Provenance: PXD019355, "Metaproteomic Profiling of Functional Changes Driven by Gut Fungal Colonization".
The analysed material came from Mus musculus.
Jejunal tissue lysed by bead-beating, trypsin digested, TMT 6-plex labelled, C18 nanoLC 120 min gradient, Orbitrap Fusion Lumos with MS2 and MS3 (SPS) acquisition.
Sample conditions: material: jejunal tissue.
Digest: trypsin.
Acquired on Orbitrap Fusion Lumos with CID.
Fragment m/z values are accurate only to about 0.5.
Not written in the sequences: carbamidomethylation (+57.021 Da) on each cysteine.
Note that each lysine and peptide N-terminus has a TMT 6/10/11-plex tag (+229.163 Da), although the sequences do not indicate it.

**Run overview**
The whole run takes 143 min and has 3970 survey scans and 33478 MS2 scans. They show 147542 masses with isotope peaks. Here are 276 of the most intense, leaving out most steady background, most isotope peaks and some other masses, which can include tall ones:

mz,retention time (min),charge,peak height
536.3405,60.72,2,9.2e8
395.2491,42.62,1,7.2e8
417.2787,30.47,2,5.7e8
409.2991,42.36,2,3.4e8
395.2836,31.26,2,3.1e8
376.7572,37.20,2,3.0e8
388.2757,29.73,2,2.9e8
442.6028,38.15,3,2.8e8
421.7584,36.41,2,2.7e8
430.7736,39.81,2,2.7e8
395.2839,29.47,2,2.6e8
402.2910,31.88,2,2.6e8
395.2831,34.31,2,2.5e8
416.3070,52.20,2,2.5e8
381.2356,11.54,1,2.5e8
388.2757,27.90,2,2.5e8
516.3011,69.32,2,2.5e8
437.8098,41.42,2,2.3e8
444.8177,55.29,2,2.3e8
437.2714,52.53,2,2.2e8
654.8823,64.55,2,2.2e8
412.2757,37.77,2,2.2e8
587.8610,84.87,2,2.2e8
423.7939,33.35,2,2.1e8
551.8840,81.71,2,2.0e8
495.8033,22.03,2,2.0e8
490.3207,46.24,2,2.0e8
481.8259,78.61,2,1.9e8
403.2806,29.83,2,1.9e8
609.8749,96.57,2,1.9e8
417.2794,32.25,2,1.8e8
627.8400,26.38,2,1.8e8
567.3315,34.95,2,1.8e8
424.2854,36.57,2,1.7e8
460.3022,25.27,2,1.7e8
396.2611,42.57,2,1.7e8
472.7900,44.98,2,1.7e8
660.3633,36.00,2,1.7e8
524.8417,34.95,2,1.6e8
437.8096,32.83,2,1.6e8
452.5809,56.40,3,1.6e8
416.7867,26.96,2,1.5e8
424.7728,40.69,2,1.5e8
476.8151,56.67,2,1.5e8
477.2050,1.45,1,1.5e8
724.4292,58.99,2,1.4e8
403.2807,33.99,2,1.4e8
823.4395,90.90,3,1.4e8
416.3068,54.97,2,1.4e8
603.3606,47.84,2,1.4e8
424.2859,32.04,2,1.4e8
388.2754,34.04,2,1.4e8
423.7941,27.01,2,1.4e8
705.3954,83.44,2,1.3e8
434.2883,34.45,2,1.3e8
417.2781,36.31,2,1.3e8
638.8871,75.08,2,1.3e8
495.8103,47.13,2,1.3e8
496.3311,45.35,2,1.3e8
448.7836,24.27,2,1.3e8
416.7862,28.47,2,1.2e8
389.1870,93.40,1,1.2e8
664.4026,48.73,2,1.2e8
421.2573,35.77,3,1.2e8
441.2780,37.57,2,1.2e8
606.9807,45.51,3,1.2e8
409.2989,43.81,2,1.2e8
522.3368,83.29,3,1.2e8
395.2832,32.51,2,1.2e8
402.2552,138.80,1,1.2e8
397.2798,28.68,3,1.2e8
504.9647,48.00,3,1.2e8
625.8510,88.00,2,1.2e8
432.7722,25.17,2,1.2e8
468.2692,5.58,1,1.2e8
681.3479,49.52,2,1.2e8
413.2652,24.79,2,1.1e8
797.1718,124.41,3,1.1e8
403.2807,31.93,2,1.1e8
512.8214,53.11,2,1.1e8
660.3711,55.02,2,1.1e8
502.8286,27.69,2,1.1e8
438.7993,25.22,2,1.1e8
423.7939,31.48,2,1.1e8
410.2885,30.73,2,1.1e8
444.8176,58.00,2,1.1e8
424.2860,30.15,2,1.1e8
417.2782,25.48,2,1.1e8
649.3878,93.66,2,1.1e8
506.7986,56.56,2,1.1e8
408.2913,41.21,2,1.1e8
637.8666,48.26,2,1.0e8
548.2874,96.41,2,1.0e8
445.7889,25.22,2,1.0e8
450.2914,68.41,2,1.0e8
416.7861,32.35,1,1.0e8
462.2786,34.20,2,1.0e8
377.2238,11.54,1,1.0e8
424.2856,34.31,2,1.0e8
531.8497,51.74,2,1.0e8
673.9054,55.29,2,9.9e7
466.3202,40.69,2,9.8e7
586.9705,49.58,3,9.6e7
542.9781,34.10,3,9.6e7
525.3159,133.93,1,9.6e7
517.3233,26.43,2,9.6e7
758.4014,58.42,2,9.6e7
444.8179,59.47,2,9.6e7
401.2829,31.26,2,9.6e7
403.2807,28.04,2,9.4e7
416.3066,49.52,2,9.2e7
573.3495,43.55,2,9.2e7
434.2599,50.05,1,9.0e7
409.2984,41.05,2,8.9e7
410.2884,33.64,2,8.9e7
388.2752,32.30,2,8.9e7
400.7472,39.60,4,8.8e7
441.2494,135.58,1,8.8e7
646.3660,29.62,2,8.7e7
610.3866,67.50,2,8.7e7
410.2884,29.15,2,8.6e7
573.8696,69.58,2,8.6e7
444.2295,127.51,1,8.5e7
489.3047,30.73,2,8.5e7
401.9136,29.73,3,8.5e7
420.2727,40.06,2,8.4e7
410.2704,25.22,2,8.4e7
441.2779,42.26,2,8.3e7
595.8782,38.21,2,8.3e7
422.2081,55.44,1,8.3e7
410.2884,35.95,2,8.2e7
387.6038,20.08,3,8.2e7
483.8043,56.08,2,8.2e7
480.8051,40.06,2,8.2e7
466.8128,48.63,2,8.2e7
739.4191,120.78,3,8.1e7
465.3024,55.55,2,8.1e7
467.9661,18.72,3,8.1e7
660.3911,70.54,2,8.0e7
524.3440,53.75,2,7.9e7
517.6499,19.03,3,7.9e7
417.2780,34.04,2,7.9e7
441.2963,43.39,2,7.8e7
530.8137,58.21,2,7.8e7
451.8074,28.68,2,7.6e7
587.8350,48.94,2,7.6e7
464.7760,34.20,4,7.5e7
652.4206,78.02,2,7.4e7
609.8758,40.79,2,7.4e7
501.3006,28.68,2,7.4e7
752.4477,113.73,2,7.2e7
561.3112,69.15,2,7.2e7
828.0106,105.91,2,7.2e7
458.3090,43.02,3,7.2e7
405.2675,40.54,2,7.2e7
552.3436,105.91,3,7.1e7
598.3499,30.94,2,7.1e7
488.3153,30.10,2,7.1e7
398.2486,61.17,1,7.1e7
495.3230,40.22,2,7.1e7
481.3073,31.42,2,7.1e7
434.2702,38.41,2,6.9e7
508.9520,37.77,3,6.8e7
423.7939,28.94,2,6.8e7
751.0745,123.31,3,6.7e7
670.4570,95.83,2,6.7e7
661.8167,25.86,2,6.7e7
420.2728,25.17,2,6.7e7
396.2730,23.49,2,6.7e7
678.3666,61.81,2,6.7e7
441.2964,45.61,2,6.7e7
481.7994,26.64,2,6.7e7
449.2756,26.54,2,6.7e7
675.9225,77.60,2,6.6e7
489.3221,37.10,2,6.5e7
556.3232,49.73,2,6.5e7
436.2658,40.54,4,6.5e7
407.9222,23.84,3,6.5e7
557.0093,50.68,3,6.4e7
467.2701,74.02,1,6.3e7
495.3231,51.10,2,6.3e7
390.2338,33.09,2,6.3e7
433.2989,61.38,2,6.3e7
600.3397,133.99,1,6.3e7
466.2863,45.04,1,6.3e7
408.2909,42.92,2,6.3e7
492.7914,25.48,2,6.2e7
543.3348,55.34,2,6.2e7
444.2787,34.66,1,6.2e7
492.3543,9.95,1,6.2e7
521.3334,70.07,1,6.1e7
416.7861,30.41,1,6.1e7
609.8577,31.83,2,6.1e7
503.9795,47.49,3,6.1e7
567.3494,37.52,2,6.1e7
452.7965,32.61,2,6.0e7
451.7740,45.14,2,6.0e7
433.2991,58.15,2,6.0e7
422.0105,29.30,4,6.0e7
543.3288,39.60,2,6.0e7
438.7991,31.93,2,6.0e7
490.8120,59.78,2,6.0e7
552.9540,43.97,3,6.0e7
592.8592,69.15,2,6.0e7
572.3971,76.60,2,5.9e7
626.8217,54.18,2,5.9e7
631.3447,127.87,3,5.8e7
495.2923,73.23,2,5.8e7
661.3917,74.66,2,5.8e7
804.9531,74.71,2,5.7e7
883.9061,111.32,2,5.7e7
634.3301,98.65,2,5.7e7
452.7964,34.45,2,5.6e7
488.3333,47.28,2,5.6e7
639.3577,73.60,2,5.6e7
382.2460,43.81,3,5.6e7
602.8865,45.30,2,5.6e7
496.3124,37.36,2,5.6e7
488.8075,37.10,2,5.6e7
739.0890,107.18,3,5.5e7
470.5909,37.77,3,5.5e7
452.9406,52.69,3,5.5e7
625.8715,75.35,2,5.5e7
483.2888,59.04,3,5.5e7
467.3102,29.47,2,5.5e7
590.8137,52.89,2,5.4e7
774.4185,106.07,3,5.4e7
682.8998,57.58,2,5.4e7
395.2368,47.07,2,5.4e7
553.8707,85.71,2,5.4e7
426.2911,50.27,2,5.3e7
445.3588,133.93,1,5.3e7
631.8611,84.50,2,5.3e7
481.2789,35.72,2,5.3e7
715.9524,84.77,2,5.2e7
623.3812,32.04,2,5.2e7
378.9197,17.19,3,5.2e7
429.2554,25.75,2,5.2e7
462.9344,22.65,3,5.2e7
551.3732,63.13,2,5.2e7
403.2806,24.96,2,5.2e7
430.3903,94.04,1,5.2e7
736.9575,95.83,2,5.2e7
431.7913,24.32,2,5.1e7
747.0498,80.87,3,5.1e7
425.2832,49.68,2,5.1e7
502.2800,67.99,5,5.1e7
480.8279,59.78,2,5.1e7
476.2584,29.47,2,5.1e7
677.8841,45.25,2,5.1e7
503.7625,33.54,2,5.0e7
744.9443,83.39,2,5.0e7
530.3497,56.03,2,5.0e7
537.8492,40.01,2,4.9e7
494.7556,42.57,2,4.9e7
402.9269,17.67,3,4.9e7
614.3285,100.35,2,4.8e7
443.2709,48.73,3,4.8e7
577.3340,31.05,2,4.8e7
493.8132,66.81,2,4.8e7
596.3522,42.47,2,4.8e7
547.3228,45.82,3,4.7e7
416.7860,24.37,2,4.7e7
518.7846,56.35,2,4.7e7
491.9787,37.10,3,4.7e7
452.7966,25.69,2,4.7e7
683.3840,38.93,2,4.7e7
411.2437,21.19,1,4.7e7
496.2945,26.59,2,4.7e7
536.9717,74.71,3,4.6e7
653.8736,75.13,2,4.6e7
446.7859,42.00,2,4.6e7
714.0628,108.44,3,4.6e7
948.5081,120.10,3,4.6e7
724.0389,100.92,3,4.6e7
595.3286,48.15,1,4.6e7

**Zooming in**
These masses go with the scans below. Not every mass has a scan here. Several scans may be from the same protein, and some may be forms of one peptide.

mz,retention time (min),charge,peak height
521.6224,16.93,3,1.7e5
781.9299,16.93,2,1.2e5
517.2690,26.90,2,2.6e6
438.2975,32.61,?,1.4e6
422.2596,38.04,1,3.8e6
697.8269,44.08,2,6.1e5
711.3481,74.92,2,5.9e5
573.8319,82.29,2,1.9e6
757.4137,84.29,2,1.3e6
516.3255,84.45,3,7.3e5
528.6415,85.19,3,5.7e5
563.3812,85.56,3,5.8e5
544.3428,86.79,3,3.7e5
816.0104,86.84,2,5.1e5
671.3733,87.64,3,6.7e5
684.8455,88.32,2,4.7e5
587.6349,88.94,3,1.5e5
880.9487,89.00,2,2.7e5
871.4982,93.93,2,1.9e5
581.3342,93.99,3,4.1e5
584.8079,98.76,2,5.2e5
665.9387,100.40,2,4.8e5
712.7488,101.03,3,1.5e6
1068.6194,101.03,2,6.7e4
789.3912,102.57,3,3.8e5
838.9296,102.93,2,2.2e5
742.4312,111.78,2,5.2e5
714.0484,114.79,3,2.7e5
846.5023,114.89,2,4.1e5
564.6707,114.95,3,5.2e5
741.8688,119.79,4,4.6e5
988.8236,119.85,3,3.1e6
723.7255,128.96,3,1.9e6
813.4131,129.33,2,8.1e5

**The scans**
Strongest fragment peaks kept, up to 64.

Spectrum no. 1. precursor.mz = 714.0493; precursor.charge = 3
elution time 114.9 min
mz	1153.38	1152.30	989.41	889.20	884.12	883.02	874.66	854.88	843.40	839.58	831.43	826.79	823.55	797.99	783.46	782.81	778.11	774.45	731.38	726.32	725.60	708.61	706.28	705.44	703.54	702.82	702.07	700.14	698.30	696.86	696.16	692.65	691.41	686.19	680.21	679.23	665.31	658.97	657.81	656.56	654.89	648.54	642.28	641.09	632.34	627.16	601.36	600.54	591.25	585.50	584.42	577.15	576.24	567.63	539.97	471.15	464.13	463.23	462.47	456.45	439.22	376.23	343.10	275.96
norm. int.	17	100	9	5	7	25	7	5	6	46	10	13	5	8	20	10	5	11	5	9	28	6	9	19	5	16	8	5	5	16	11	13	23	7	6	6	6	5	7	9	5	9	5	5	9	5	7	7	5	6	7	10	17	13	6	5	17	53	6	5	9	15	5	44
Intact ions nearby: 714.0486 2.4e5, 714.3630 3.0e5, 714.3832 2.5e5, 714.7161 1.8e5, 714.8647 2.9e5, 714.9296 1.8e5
Peptide matches:
* ILQFSDSENWDISK (prob. 99%)
Protein: Unconventional myosin-VIIb (Myo7b, Q99MZ6)
Fragment ions:
y2	463.23
b12++	839.58
b10++	725.60
b13++	883.02
y4	691.41
y10++	705.44
y2 isotope	464.13
y3	576.24
y1	376.23
b11++	782.81
y5++ or b2-NH3	439.22
b9++	632.34
b3	584.42
b1	343.10
b4	731.38
b2	456.45

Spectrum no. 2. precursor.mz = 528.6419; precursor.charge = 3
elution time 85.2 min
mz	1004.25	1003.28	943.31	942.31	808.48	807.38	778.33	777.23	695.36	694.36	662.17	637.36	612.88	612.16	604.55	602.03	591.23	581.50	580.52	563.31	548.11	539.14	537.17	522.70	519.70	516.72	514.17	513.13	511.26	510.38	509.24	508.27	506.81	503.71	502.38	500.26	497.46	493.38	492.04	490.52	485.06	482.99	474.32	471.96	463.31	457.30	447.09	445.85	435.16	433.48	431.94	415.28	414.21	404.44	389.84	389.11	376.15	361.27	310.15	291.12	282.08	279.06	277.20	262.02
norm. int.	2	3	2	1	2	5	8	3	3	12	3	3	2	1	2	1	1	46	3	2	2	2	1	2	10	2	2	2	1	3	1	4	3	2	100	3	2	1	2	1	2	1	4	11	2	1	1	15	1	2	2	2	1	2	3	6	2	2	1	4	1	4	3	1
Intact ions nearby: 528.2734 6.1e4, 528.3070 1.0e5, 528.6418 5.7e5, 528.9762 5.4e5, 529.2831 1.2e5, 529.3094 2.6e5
Peptide matches:
* HTIPVLGEFVSR (prob. 99%)
Protein: Unconventional myosin-VIIb (Myo7b, Q99MZ6)
Fragment ions:
y9++	502.38
b3	581.50
b6++	445.85
y6	694.36
y7	807.38
y4	508.27
b7++	474.32
b3++	291.12
y6 isotope	695.36
y5	637.36
y7++	404.44
b3-H2O	563.31
y7 isotope	808.48
y4 isotope	509.24

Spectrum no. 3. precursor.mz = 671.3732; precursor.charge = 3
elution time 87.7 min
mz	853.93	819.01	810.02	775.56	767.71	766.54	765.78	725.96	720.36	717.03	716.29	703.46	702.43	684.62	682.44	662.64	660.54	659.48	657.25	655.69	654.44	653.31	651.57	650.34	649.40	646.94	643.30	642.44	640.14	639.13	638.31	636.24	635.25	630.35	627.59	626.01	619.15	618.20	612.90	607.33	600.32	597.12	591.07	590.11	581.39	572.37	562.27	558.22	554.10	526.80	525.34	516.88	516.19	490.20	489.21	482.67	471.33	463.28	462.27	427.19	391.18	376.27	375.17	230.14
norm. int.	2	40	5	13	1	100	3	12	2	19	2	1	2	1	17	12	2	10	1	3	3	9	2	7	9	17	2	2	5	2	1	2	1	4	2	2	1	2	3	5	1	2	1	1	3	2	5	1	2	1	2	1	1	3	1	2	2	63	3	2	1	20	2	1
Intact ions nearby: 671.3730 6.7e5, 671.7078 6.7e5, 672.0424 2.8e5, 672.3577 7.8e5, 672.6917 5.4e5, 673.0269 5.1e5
Peptide matches:
* IQFGSDSSQLASVSK (prob. 99%)
Protein: Unconventional myosin-VIIb (Myo7b, Q99MZ6)
Fragment ions:
b13-H2O++	766.54
y2	463.28
b14++	819.01
y1	376.27
b12-H2O++	717.03
b10++	646.94
b11++	682.44
b13++	775.56
b12++	725.96
y4	649.40
b14-H2O++	810.02
y3	562.27
b9-H2O++	581.39
y5	720.36
y10++	626.01

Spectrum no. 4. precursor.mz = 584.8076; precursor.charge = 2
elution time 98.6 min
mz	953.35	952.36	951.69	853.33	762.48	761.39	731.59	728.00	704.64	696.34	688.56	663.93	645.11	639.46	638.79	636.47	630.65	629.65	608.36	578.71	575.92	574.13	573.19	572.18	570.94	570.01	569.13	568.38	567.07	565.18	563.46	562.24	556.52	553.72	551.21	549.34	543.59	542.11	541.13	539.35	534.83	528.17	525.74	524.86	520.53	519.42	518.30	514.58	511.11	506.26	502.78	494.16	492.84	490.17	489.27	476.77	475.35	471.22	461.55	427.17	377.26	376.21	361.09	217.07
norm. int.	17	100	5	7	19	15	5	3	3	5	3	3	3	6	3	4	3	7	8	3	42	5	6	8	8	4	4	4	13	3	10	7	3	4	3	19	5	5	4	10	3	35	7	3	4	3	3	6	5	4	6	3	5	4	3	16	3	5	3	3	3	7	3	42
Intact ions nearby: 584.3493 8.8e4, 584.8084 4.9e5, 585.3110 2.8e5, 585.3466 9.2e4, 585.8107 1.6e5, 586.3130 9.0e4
Peptide matches: no peptide assigned

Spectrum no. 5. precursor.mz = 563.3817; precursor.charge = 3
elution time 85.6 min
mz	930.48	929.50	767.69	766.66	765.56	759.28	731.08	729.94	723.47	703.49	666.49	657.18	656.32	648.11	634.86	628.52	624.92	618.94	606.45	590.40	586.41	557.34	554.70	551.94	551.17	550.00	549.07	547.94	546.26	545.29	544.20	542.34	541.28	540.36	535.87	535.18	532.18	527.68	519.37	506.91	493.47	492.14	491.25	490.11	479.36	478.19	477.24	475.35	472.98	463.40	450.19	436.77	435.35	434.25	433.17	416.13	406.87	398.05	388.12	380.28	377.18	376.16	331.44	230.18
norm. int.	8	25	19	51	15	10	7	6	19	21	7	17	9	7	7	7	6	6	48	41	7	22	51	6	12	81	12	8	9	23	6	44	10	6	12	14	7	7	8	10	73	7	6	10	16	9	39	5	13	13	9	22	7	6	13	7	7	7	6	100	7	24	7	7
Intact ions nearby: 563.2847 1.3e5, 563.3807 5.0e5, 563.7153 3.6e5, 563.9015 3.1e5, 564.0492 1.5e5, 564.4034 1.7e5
Peptide matches:
* KGDLLILTK (prob. 99%)
Protein: Unconventional myosin-VIIb (Myo7b, Q99MZ6)
Fragment ions:
b3++	380.28
b6++	550.00
b5++	493.47
b7++	606.45
y3	590.40
y2	477.24
y6	929.50
y1	376.16
prec-H2O+++	557.34
b4++	436.77
y4	703.49
b8++	657.18
b3	759.28
y2 isotope	478.19
y6 isotope	930.48
y1 isotope	377.18

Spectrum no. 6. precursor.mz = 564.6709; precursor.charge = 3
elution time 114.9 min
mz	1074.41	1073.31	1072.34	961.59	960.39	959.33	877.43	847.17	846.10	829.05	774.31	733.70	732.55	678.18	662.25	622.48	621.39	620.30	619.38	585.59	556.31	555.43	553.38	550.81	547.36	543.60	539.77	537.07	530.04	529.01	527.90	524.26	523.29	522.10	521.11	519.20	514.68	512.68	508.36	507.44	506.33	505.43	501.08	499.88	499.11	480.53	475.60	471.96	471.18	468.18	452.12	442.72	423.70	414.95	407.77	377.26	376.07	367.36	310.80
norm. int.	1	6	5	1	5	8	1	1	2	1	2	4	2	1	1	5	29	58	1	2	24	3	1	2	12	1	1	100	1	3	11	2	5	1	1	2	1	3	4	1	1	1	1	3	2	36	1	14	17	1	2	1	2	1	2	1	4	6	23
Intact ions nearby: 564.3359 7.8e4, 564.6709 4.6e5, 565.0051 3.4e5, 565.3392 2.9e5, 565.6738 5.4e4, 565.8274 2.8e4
Peptide matches:
* ATDDITLLPFK (prob. 95%)
Protein: Unconventional myosin-VIIb (Myo7b, Q99MZ6)
Fragment ions:
b8++	537.07
y3	620.30
b7++	480.53
y3 isotope	621.39
y3++	310.80
b7-H2O++	471.18
b8-H2O++	527.90
b7	959.33
y4++	367.36
b7 isotope	960.39
y2	523.29
b8	1072.34
y1	376.07
b3-H2O	499.11
y2 isotope	524.26
y1 isotope	377.26

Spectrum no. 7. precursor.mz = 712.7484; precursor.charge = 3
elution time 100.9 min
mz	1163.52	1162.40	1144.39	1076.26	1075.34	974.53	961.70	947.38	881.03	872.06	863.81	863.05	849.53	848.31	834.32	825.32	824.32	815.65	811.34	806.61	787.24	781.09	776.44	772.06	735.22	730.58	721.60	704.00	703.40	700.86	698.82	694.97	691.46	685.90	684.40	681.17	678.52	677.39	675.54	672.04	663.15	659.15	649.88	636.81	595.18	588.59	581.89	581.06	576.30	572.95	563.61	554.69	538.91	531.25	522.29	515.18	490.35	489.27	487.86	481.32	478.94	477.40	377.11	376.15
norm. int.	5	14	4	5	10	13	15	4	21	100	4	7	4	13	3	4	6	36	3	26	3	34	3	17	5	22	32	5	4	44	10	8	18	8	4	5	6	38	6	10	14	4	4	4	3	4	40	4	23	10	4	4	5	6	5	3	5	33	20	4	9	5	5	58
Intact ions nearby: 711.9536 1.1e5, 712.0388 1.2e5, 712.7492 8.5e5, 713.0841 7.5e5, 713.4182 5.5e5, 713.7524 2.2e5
Peptide matches:
* TQEFILNSPTVTSIK (prob. 99%)
Protein: Peroxisomal acyl-coenzyme A oxidase 1 (Acox1, Q9R0H0)
Fragment ions:
b14-H2O++	872.06
y1	376.15
b8++	581.89
y4	677.39
b13-H2O++	815.65
b12++	781.09
y2	489.27
b11-H2O++	721.60
y3	576.30
b11++	730.58
b14++	881.03
y7++	487.86
b12-H2O++	772.06
b8	1162.40
y7	974.53
b5	848.31
b8-H2O++	572.95
b10-H2O++	672.04
y7-H2O++	478.94
y4 isotope	678.52
y8++	531.25
b13++	824.32
y1 isotope	377.11
b4	735.22
b8 isotope	1163.52
y2 isotope	490.35
y5	776.44

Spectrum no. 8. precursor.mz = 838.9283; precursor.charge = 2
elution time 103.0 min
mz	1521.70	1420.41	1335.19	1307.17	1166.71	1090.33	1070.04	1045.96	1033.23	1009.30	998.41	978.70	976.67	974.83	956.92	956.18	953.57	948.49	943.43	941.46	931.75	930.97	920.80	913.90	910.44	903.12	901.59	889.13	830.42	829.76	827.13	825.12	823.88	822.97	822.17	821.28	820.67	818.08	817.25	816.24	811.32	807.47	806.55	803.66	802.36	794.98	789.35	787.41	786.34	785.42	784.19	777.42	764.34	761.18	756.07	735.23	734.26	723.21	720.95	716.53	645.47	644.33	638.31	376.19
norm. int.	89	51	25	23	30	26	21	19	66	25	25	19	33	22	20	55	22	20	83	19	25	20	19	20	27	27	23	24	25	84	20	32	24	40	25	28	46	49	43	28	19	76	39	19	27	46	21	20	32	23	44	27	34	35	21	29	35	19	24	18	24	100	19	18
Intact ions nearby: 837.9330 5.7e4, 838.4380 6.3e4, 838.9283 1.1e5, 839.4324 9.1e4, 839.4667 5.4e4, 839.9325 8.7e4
Peptide matches:
* LSTLPSDFCGLTH (prob. 98%)
Protein: Leucine-rich repeat-containing protein 59 (Lrrc59, Q922Q8)
Fragment ions:
b4	644.33
b12	1521.70
prec-H2O++	829.76
b7	943.43
y9	1033.23
y6	734.26
b4 isotope	645.47

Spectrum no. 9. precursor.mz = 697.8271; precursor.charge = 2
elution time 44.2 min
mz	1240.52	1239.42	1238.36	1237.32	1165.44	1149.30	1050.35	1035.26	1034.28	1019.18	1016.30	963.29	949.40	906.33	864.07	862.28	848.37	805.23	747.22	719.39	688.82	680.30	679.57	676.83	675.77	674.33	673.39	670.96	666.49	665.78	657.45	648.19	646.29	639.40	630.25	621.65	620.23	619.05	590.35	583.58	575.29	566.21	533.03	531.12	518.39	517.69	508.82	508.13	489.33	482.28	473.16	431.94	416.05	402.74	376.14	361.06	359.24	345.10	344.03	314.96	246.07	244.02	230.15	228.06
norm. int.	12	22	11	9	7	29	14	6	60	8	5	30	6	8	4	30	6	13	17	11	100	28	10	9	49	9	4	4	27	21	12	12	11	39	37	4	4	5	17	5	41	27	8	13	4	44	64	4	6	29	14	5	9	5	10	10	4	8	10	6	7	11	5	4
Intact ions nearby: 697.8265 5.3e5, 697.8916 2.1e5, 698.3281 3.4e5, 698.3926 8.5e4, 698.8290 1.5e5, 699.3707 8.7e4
Peptide matches:
* ETADTDTADQV (prob. 99%)
Protein: Alpha-actinin-1 (Actn1, Q7TPR4)
Fragment ions:
prec-H2O++	688.82
b8	1034.28
b7	963.29
b6	862.28
b9	1149.30
b5	747.22
b3	531.12
y6	648.19
b4	646.29
y3	361.06
y3-NH3	344.03
y10-NH3	1019.18
y5	533.03
y2	246.07
b8 isotope	1035.26
b8-H2O	1016.30
y8	864.07
b1	359.24
y2-H2O	228.06

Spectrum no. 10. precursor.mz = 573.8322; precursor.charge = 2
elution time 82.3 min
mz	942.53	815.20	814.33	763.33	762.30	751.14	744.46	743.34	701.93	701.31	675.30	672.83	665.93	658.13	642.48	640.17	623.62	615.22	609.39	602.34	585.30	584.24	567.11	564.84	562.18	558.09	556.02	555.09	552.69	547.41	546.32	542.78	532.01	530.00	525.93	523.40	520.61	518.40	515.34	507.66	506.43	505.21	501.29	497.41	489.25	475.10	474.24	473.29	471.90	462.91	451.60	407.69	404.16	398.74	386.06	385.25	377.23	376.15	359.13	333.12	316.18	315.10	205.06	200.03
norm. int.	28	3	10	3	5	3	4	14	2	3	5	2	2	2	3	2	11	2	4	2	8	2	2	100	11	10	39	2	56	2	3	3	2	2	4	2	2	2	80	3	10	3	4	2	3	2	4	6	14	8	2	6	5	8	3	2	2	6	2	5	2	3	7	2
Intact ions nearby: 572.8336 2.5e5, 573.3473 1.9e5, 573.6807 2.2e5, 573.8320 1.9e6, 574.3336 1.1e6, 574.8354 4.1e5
Peptide matches:
* EILGTAQSV (prob. 99%)
Protein: Large ribosomal subunit protein uL11 (Rpl12, P35979)
Fragment ions:
prec-H2O++	564.84
b7	942.53
b5	743.34
y6	562.18
b6	814.33
b3	585.30
y2	205.06
y7	675.30
y4	404.16
y3	333.12
b5 isotope	744.46
y5	505.21
b6 isotope	815.20
y4-H2O	386.06
b4	642.48
y3-H2O	315.10
b1	359.13

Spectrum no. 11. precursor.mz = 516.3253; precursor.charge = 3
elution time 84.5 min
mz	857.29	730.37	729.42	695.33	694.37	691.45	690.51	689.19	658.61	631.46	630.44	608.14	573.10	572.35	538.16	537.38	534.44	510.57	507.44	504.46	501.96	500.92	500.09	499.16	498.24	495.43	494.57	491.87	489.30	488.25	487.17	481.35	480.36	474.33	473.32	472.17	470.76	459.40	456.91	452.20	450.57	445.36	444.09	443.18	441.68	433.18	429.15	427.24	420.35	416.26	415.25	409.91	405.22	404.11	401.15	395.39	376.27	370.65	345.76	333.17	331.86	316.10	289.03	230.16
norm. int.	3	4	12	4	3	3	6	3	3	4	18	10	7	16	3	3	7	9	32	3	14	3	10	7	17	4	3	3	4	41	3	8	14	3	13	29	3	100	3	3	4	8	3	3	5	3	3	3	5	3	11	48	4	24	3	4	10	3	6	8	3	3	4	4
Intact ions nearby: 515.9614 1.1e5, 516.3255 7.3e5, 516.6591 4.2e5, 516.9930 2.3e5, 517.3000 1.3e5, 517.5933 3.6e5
Peptide matches:
* HIPIQVILATGR (prob. 99%)
Protein: Unconventional myosin-VIIb (Myo7b, Q99MZ6)
Fragment ions:
b6++	459.40
b5++	409.91
y4	404.11
y6	630.44
b8++	572.35
b2	480.36
y7	729.42
b9++	608.14
prec-H2O+++	510.57
y3	333.17
y10++	534.44
b4	690.51
y4 isotope	405.22
y7 isotope	730.37
y6 isotope	631.46
b4 isotope	691.45

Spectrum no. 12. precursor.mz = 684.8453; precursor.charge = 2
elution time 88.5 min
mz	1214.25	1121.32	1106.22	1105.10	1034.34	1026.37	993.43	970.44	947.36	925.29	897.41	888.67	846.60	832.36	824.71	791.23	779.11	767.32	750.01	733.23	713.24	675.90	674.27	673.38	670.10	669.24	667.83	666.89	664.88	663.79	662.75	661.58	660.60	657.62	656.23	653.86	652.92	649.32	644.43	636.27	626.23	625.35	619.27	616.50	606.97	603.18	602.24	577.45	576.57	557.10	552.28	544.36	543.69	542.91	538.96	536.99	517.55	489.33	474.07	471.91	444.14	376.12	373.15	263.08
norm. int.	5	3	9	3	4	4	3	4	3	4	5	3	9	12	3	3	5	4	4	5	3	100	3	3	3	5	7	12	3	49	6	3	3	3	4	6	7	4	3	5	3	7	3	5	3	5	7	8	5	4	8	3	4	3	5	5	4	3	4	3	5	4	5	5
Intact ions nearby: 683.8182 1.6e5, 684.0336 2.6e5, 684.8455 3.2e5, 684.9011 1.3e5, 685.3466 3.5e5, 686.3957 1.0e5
Peptide matches:
* EIFNVDSSQT (prob. 99%)
Protein: Unconventional myosin-VIIb (Myo7b, Q99MZ6)
Fragment ions:
prec-H2O++	675.90
b5	832.36
a2	444.14
y8	897.41
y5	536.99
y6	636.27
b7	1034.34
b6	947.36
y9-NH3	993.43
b3	619.27

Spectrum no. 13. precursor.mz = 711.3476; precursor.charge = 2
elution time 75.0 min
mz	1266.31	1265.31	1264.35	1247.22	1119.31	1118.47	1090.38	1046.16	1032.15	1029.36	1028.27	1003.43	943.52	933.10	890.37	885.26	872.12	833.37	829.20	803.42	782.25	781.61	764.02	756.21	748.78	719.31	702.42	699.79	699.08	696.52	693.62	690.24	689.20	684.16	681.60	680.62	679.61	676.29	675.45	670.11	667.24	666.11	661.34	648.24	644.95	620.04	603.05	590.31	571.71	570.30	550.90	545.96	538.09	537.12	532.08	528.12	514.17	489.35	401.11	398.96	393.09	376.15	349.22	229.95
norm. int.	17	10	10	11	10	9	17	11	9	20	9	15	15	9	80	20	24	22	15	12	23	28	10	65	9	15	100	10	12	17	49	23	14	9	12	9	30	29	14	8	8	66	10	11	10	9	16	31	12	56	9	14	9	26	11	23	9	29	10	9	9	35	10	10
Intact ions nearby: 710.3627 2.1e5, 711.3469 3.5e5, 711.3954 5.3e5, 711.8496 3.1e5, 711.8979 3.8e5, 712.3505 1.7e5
Peptide matches:
* YTFDEFSQR (prob. 99%)
Protein: Unconventional myosin-VIIb (Myo7b, Q99MZ6)
Fragment ions:
prec-H2O++	702.42
y5	666.11
b4	756.21
y4	537.12
y8	1029.36
b5	885.26
b7	1119.31
b1	393.09
y4 isotope	538.09
y5 isotope	667.24

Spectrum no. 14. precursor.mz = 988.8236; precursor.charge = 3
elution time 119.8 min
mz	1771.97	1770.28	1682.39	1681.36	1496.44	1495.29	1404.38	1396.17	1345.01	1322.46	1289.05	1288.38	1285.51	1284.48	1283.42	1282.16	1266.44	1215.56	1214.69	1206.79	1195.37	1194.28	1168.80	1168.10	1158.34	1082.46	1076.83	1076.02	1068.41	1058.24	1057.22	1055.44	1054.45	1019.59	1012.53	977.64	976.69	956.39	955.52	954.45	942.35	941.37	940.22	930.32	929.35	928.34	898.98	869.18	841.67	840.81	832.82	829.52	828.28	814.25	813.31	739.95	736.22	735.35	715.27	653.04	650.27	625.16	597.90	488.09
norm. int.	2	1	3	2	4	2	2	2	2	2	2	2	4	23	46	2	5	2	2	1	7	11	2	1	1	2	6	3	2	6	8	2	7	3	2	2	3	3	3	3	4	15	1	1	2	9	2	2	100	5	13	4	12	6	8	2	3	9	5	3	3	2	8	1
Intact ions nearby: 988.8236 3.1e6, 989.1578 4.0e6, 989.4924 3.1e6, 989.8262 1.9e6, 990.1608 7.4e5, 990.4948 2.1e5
Peptide matches:
* EIENLILNDPDFQHEDYNFLTR (prob. 99%)
Protein: Peroxisomal acyl-coenzyme A oxidase 1 (Acox1, Q9R0H0)
Fragment ions:
y13++	841.67
b9	1283.42
b9 isotope	1284.48
b6	941.37
y13-NH3++ or y13-H2O++	832.82
b5	828.28
y9	1194.28
y11++	735.35
y7	928.34
y6	813.31
y9++	597.90
y8	1057.22
y9 isotope	1195.37
b7	1054.45
y8 isotope	1058.24
y6 isotope	814.25
b9-NH3	1266.44
b4	715.27
b6 isotope	942.35
b14++	954.45
y5	650.27
y14++	898.98
y10	1322.46
b19++	1288.38
y7 isotope	929.35
b7 isotope	1055.44

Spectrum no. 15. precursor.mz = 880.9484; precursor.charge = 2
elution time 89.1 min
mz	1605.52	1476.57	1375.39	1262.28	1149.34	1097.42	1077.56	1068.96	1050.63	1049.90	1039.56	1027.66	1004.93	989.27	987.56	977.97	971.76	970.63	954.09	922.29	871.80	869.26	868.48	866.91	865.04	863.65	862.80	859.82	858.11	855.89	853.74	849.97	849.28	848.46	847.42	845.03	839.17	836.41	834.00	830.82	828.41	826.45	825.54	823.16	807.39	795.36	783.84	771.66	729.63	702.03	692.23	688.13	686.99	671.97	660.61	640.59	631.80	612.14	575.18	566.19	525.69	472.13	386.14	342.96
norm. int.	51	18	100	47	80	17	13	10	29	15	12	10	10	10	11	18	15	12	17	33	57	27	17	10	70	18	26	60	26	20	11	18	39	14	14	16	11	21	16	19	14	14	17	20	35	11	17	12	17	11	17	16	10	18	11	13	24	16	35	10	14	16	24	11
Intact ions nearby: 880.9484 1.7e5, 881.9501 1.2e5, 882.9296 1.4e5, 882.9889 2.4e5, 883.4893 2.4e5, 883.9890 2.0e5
Peptide matches:
* IEGYDDQVLITEH (prob. 99%)
Protein: F-actin-capping protein subunit alpha-1 (Capza1, P47753)
Fragment ions:
b10	1375.39
b8	1149.34
prec-H2O++	871.80
b12	1605.52
b9	1262.28
b5	807.39
b6	922.29
y3	386.14
b11	1476.57
y8	954.09
b4	692.23
y5	612.14
b2	472.13
y7	839.17
b1	342.96

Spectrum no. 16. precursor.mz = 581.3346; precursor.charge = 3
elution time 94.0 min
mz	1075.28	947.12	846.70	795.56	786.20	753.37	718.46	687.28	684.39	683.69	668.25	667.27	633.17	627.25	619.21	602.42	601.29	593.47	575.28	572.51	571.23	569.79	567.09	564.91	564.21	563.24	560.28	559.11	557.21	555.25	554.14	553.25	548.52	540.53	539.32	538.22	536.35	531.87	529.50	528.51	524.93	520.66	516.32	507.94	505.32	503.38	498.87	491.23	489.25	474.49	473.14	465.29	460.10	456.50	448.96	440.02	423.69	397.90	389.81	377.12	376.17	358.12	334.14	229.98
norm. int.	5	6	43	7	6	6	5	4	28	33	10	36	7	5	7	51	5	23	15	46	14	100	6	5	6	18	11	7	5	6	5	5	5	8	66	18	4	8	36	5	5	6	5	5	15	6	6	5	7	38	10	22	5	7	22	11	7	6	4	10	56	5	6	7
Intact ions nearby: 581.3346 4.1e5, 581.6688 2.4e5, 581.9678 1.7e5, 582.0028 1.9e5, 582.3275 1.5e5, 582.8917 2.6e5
Peptide matches:
* ILDFQTQQYK (prob. 99%)
Protein: Peroxisomal acyl-coenzyme A oxidase 1 (Acox1, Q9R0H0)
Fragment ions:
y2	539.32
y1	376.17
b8++	602.42
b6++	474.49
b7-H2O++	529.50
y3	667.27
b9++	683.69
b8-H2O++	593.47
y5++	448.96
b6-H2O++	465.29
b7++	538.22
prec-H2O+++	575.28
b3	571.23
y3 isotope	668.25
y1 isotope	377.12
b5++	423.69
y3++	334.14
b4	718.46
b3-H2O	553.25

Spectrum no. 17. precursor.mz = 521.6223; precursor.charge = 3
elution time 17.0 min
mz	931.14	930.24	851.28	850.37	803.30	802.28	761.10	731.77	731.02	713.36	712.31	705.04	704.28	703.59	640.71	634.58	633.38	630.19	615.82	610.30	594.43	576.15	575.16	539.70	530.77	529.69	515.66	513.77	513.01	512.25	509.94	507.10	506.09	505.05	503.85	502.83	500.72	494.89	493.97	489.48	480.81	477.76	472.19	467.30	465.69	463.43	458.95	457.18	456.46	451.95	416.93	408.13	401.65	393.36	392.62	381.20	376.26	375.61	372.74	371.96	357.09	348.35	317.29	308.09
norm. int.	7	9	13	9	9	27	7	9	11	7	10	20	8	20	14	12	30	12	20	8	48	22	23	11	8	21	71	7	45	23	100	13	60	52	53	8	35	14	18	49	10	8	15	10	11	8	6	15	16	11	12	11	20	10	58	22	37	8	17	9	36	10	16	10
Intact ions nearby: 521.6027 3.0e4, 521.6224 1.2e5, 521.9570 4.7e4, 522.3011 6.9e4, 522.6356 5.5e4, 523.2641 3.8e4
Peptide matches:
* NQGTTAQQEK (prob. 99%)
Protein: Peroxisomal acyl-coenzyme A oxidase 1 (Acox1, Q9R0H0)
Fragment ions:
prec-H2O+++	515.66
b6-H2O++	392.62
b9++	594.43
y1	376.26
b5-H2O++	357.09
y3	633.38
b6	802.28
b3-NH3	512.25
b8++	529.69
b6++	401.65
y3++	317.29
b2	472.19
y5++	416.93
b4	630.19
b7++	465.69
y6++	467.30
b6 isotope	803.30
y9++	610.30

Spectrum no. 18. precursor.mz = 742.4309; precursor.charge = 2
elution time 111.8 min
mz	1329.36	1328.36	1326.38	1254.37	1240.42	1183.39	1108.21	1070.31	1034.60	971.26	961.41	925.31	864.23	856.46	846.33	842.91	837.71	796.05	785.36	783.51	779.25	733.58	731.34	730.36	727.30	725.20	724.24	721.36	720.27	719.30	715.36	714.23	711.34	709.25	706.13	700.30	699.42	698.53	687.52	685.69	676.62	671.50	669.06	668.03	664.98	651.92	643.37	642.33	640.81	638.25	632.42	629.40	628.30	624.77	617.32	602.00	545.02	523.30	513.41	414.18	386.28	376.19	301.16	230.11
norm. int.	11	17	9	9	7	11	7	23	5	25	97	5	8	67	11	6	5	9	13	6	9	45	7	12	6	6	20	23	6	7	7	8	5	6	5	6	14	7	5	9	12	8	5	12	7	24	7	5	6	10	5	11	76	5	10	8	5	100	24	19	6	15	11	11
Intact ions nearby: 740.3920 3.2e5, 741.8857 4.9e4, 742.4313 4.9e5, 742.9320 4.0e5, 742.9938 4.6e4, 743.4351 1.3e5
Peptide matches:
* ALVDAFDFK (prob. 99%)
Protein: Peroxisomal acyl-coenzyme A oxidase 1 (Acox1, Q9R0H0)
Fragment ions:
y2	523.30
b7	961.41
b4	628.30
y5	856.46
prec-H2O++	733.58
b3	513.41
b2	414.18
y1	376.19
b5	699.42
y4	785.36
b6	846.33
b1	301.16
b4 isotope	629.40
y3	638.25
b5 isotope	700.30
a2	386.28

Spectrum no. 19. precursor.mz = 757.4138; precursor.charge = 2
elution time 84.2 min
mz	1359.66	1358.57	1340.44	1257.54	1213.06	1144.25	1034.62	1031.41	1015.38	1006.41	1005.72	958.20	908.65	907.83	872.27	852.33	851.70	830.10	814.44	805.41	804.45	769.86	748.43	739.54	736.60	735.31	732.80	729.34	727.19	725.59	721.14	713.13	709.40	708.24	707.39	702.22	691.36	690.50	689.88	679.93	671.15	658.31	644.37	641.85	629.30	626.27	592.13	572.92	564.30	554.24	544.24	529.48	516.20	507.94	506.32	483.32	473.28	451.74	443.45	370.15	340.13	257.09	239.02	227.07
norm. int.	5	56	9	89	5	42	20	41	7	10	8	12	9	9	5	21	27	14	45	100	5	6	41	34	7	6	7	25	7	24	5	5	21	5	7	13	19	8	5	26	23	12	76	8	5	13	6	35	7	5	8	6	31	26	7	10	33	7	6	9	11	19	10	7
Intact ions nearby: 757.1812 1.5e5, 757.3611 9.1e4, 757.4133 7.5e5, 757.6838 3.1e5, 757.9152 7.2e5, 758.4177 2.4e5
Peptide matches:
* AAATFNPELITH (prob. 99%)
Protein: Peroxisomal acyl-coenzyme A oxidase 1 (Acox1, Q9R0H0)
Fragment ions:
b6	805.41
b10	1257.54
b11	1358.57
prec-H2O++	748.43
b8	1031.41
a4	516.20
y6	709.40
y2	257.09
b5	691.36
y4	483.32
y2-H2O	239.02
y3	370.15
b4	544.24
b3	443.45
b11 isotope	1359.66

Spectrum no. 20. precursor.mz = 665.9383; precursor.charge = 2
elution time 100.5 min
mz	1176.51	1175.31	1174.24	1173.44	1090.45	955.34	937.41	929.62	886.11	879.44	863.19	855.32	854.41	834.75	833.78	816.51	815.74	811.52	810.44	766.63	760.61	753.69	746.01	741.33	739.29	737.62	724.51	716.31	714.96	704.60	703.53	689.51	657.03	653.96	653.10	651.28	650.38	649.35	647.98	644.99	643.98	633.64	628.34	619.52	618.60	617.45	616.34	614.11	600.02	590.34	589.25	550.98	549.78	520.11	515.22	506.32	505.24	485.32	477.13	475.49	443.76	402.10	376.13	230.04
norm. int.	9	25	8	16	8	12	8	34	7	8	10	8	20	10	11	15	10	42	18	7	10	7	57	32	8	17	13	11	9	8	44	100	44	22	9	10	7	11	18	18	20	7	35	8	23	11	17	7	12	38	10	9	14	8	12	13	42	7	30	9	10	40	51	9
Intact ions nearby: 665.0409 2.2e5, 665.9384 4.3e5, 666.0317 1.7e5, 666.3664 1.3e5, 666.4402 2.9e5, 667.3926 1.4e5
Compared with scan 5, the neutral mass is about 357.26 Da lighter. Recurring here: that scan's y1, y2, y3, y4 and y6. Moved by the same mass: that scan's b3 to 402.10 (b2 here).
Peptide matches:
* GDLLILTK (prob. 99%)
Protein: Unconventional myosin-VIIb (Myo7b, Q99MZ6)
Fragment ions:
y1	376.13
y4	703.53
prec-H2O++	657.03
b2	402.10
y3	590.34
b4	628.34
y6	929.62
b5	741.33
y2	477.13
b6	854.41
y5	816.51
b7	955.34
b3	515.22
b6 isotope	855.32
b7-H2O	937.41
y4 isotope	704.60

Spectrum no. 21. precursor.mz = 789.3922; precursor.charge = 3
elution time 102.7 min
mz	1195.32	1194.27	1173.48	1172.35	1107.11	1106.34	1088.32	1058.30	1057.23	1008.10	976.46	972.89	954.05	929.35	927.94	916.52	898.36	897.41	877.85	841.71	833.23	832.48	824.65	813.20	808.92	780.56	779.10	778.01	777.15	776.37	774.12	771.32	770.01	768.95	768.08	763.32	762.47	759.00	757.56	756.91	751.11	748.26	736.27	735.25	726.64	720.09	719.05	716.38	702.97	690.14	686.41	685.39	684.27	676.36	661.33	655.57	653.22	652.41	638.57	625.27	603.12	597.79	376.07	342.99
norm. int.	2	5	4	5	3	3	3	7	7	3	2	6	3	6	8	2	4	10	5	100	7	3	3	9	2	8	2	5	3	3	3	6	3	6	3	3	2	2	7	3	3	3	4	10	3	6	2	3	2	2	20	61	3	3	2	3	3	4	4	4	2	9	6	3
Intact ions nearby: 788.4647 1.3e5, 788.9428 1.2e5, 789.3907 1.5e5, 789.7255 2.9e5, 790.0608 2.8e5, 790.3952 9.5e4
Compared with scan 14, the neutral mass is about 598.29 Da lighter. The peaks in common include scan 14's y6, y8, y9, y9++, y11++ and y13++. Shifted by that mass: that scan's b6 to 342.99 (b1 here), b9 to 685.39 (b4 here).
Peptide matches:
* ILNDPDFQHEDYNFLTR (prob. 99%)
Protein: Peroxisomal acyl-coenzyme A oxidase 1 (Acox1, Q9R0H0)
Fragment ions:
y13++	841.71
b4	685.39
b4 isotope	686.41
b6	897.41
y11++	735.25
y6	813.20
y9++	597.79
y8	1057.23
y9	1194.27
b8	1172.35
b6 isotope	898.36
b8 isotope	1173.48
b1	342.99
y9 isotope	1195.32

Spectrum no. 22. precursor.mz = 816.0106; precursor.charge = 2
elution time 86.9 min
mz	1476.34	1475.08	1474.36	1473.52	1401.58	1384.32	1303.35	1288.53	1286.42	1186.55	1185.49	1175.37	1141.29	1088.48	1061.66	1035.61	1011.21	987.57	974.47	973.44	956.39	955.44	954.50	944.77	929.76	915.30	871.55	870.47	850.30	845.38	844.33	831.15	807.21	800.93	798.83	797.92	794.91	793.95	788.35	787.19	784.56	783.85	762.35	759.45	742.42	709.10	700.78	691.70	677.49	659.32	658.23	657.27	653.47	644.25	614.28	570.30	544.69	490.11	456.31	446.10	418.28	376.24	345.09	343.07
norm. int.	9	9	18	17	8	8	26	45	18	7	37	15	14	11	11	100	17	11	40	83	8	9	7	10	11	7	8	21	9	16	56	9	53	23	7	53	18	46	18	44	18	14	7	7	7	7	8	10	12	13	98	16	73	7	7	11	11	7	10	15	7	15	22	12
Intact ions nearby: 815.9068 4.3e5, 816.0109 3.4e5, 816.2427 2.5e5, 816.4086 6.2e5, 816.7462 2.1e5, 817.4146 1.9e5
Relative to scan 7, this peptide measures about 505.22 Da lighter. The peaks in common include that scan's y1, y4 and y7. Shifted by that mass: scan 7's b5 to 343.07 (b1 here), b8 to 657.27 (b4 here).
Peptide matches:
* ILNSPTVTSIK (prob. 99%)
Protein: Peroxisomal acyl-coenzyme A oxidase 1 (Acox1, Q9R0H0)
Fragment ions:
prec-H2O++	807.21
y10	1288.53
y7	974.47
b4	657.27
y9	1175.37
y1	376.24
b1	343.07
y4	677.49
y8	1061.66
b3	570.30
b2	456.31
b7	954.50
y5-NH3	759.45

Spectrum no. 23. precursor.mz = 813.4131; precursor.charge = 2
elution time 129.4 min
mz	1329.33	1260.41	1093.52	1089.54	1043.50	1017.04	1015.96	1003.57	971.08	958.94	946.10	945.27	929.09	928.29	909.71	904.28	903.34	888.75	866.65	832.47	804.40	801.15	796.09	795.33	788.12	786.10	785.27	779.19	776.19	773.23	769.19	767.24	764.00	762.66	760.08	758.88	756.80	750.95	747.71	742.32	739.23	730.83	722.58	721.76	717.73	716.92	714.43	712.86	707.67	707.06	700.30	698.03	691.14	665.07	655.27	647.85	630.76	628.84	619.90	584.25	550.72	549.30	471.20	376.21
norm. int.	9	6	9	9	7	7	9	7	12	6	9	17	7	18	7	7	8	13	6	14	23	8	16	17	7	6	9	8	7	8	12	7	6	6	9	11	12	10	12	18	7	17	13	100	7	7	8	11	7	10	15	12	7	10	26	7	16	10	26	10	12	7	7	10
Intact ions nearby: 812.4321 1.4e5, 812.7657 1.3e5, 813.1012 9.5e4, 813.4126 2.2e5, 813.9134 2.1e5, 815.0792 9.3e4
Peptide matches:
* LQLASWDGCSLF (prob. 99%)
Protein: Unconventional myosin-VIIb (Myo7b, Q99MZ6)
Fragment ions:
b4	655.27
prec-H2O++	804.40
b6	928.29
b5	742.32
y6	698.03
y8	971.08
b3	584.25
b10-H2O	1329.33
a5	714.43
b2	471.20
b6 isotope	929.09
b7	1043.50
b9	1260.41

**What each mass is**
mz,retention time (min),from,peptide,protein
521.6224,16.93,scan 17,NQGTTAQQEK,Acox1
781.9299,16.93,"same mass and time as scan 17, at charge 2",NQGTTAQQEK,Acox1
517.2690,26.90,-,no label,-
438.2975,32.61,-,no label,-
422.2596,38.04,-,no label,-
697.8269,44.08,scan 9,ETADTDTADQV,Actn1
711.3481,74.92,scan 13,YTFDEFSQR,Myo7b
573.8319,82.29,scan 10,EILGTAQSV,Rpl12
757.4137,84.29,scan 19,AAATFNPELITH,Acox1
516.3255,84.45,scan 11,HIPIQVILATGR,Myo7b
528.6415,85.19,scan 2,HTIPVLGEFVSR,Myo7b
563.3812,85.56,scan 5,KGDLLILTK,Myo7b
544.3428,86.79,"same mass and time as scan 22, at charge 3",ILNSPTVTSIK,Acox1
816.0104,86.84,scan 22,ILNSPTVTSIK,Acox1
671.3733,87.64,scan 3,IQFGSDSSQLASVSK,Myo7b
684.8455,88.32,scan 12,EIFNVDSSQT,Myo7b
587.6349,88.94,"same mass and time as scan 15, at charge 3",IEGYDDQVLITEH,Capza1
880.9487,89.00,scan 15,IEGYDDQVLITEH,Capza1
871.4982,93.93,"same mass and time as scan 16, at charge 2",ILDFQTQQYK,Acox1
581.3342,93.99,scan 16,ILDFQTQQYK,Acox1
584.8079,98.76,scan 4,no label,-
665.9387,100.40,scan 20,GDLLILTK,Myo7b
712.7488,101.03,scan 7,TQEFILNSPTVTSIK,Acox1
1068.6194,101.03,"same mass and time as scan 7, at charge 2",TQEFILNSPTVTSIK,Acox1
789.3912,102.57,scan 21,ILNDPDFQHEDYNFLTR,Acox1
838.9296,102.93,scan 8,LSTLPSDFCGLTH,Lrrc59
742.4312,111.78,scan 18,ALVDAFDFK,Acox1
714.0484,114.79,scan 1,ILQFSDSENWDISK,Myo7b
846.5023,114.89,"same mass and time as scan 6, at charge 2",ATDDITLLPFK,Myo7b
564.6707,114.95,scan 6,ATDDITLLPFK,Myo7b
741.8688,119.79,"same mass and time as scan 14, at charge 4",EIENLILNDPDFQHEDYNFLTR,Acox1
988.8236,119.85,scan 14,EIENLILNDPDFQHEDYNFLTR,Acox1
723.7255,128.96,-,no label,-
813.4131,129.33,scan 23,LQLASWDGCSLF,Myo7b

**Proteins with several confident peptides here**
- Scans 1, 2, 3, 5, 6, 11, 12, 13, 20 and 23: 10 peptides of Unconventional myosin-VIIb (Myo7b, Q99MZ6). These scans cover residues 307-320, 373-384, 591-600, 695-703, 1193-1204, 1511-1530, 1829-1840 and 1938-1952 of its 2113 residues.
- Scans 7, 14, 16, 17, 18, 19, 21 and 22: 8 peptides of Peroxisomal acyl-coenzyme A oxidase 1 (Acox1, Q9R0H0). These scans cover residues 10-21, 35-56, 113-122, 160-174, 321-330 and 605-613 of its 661 residues.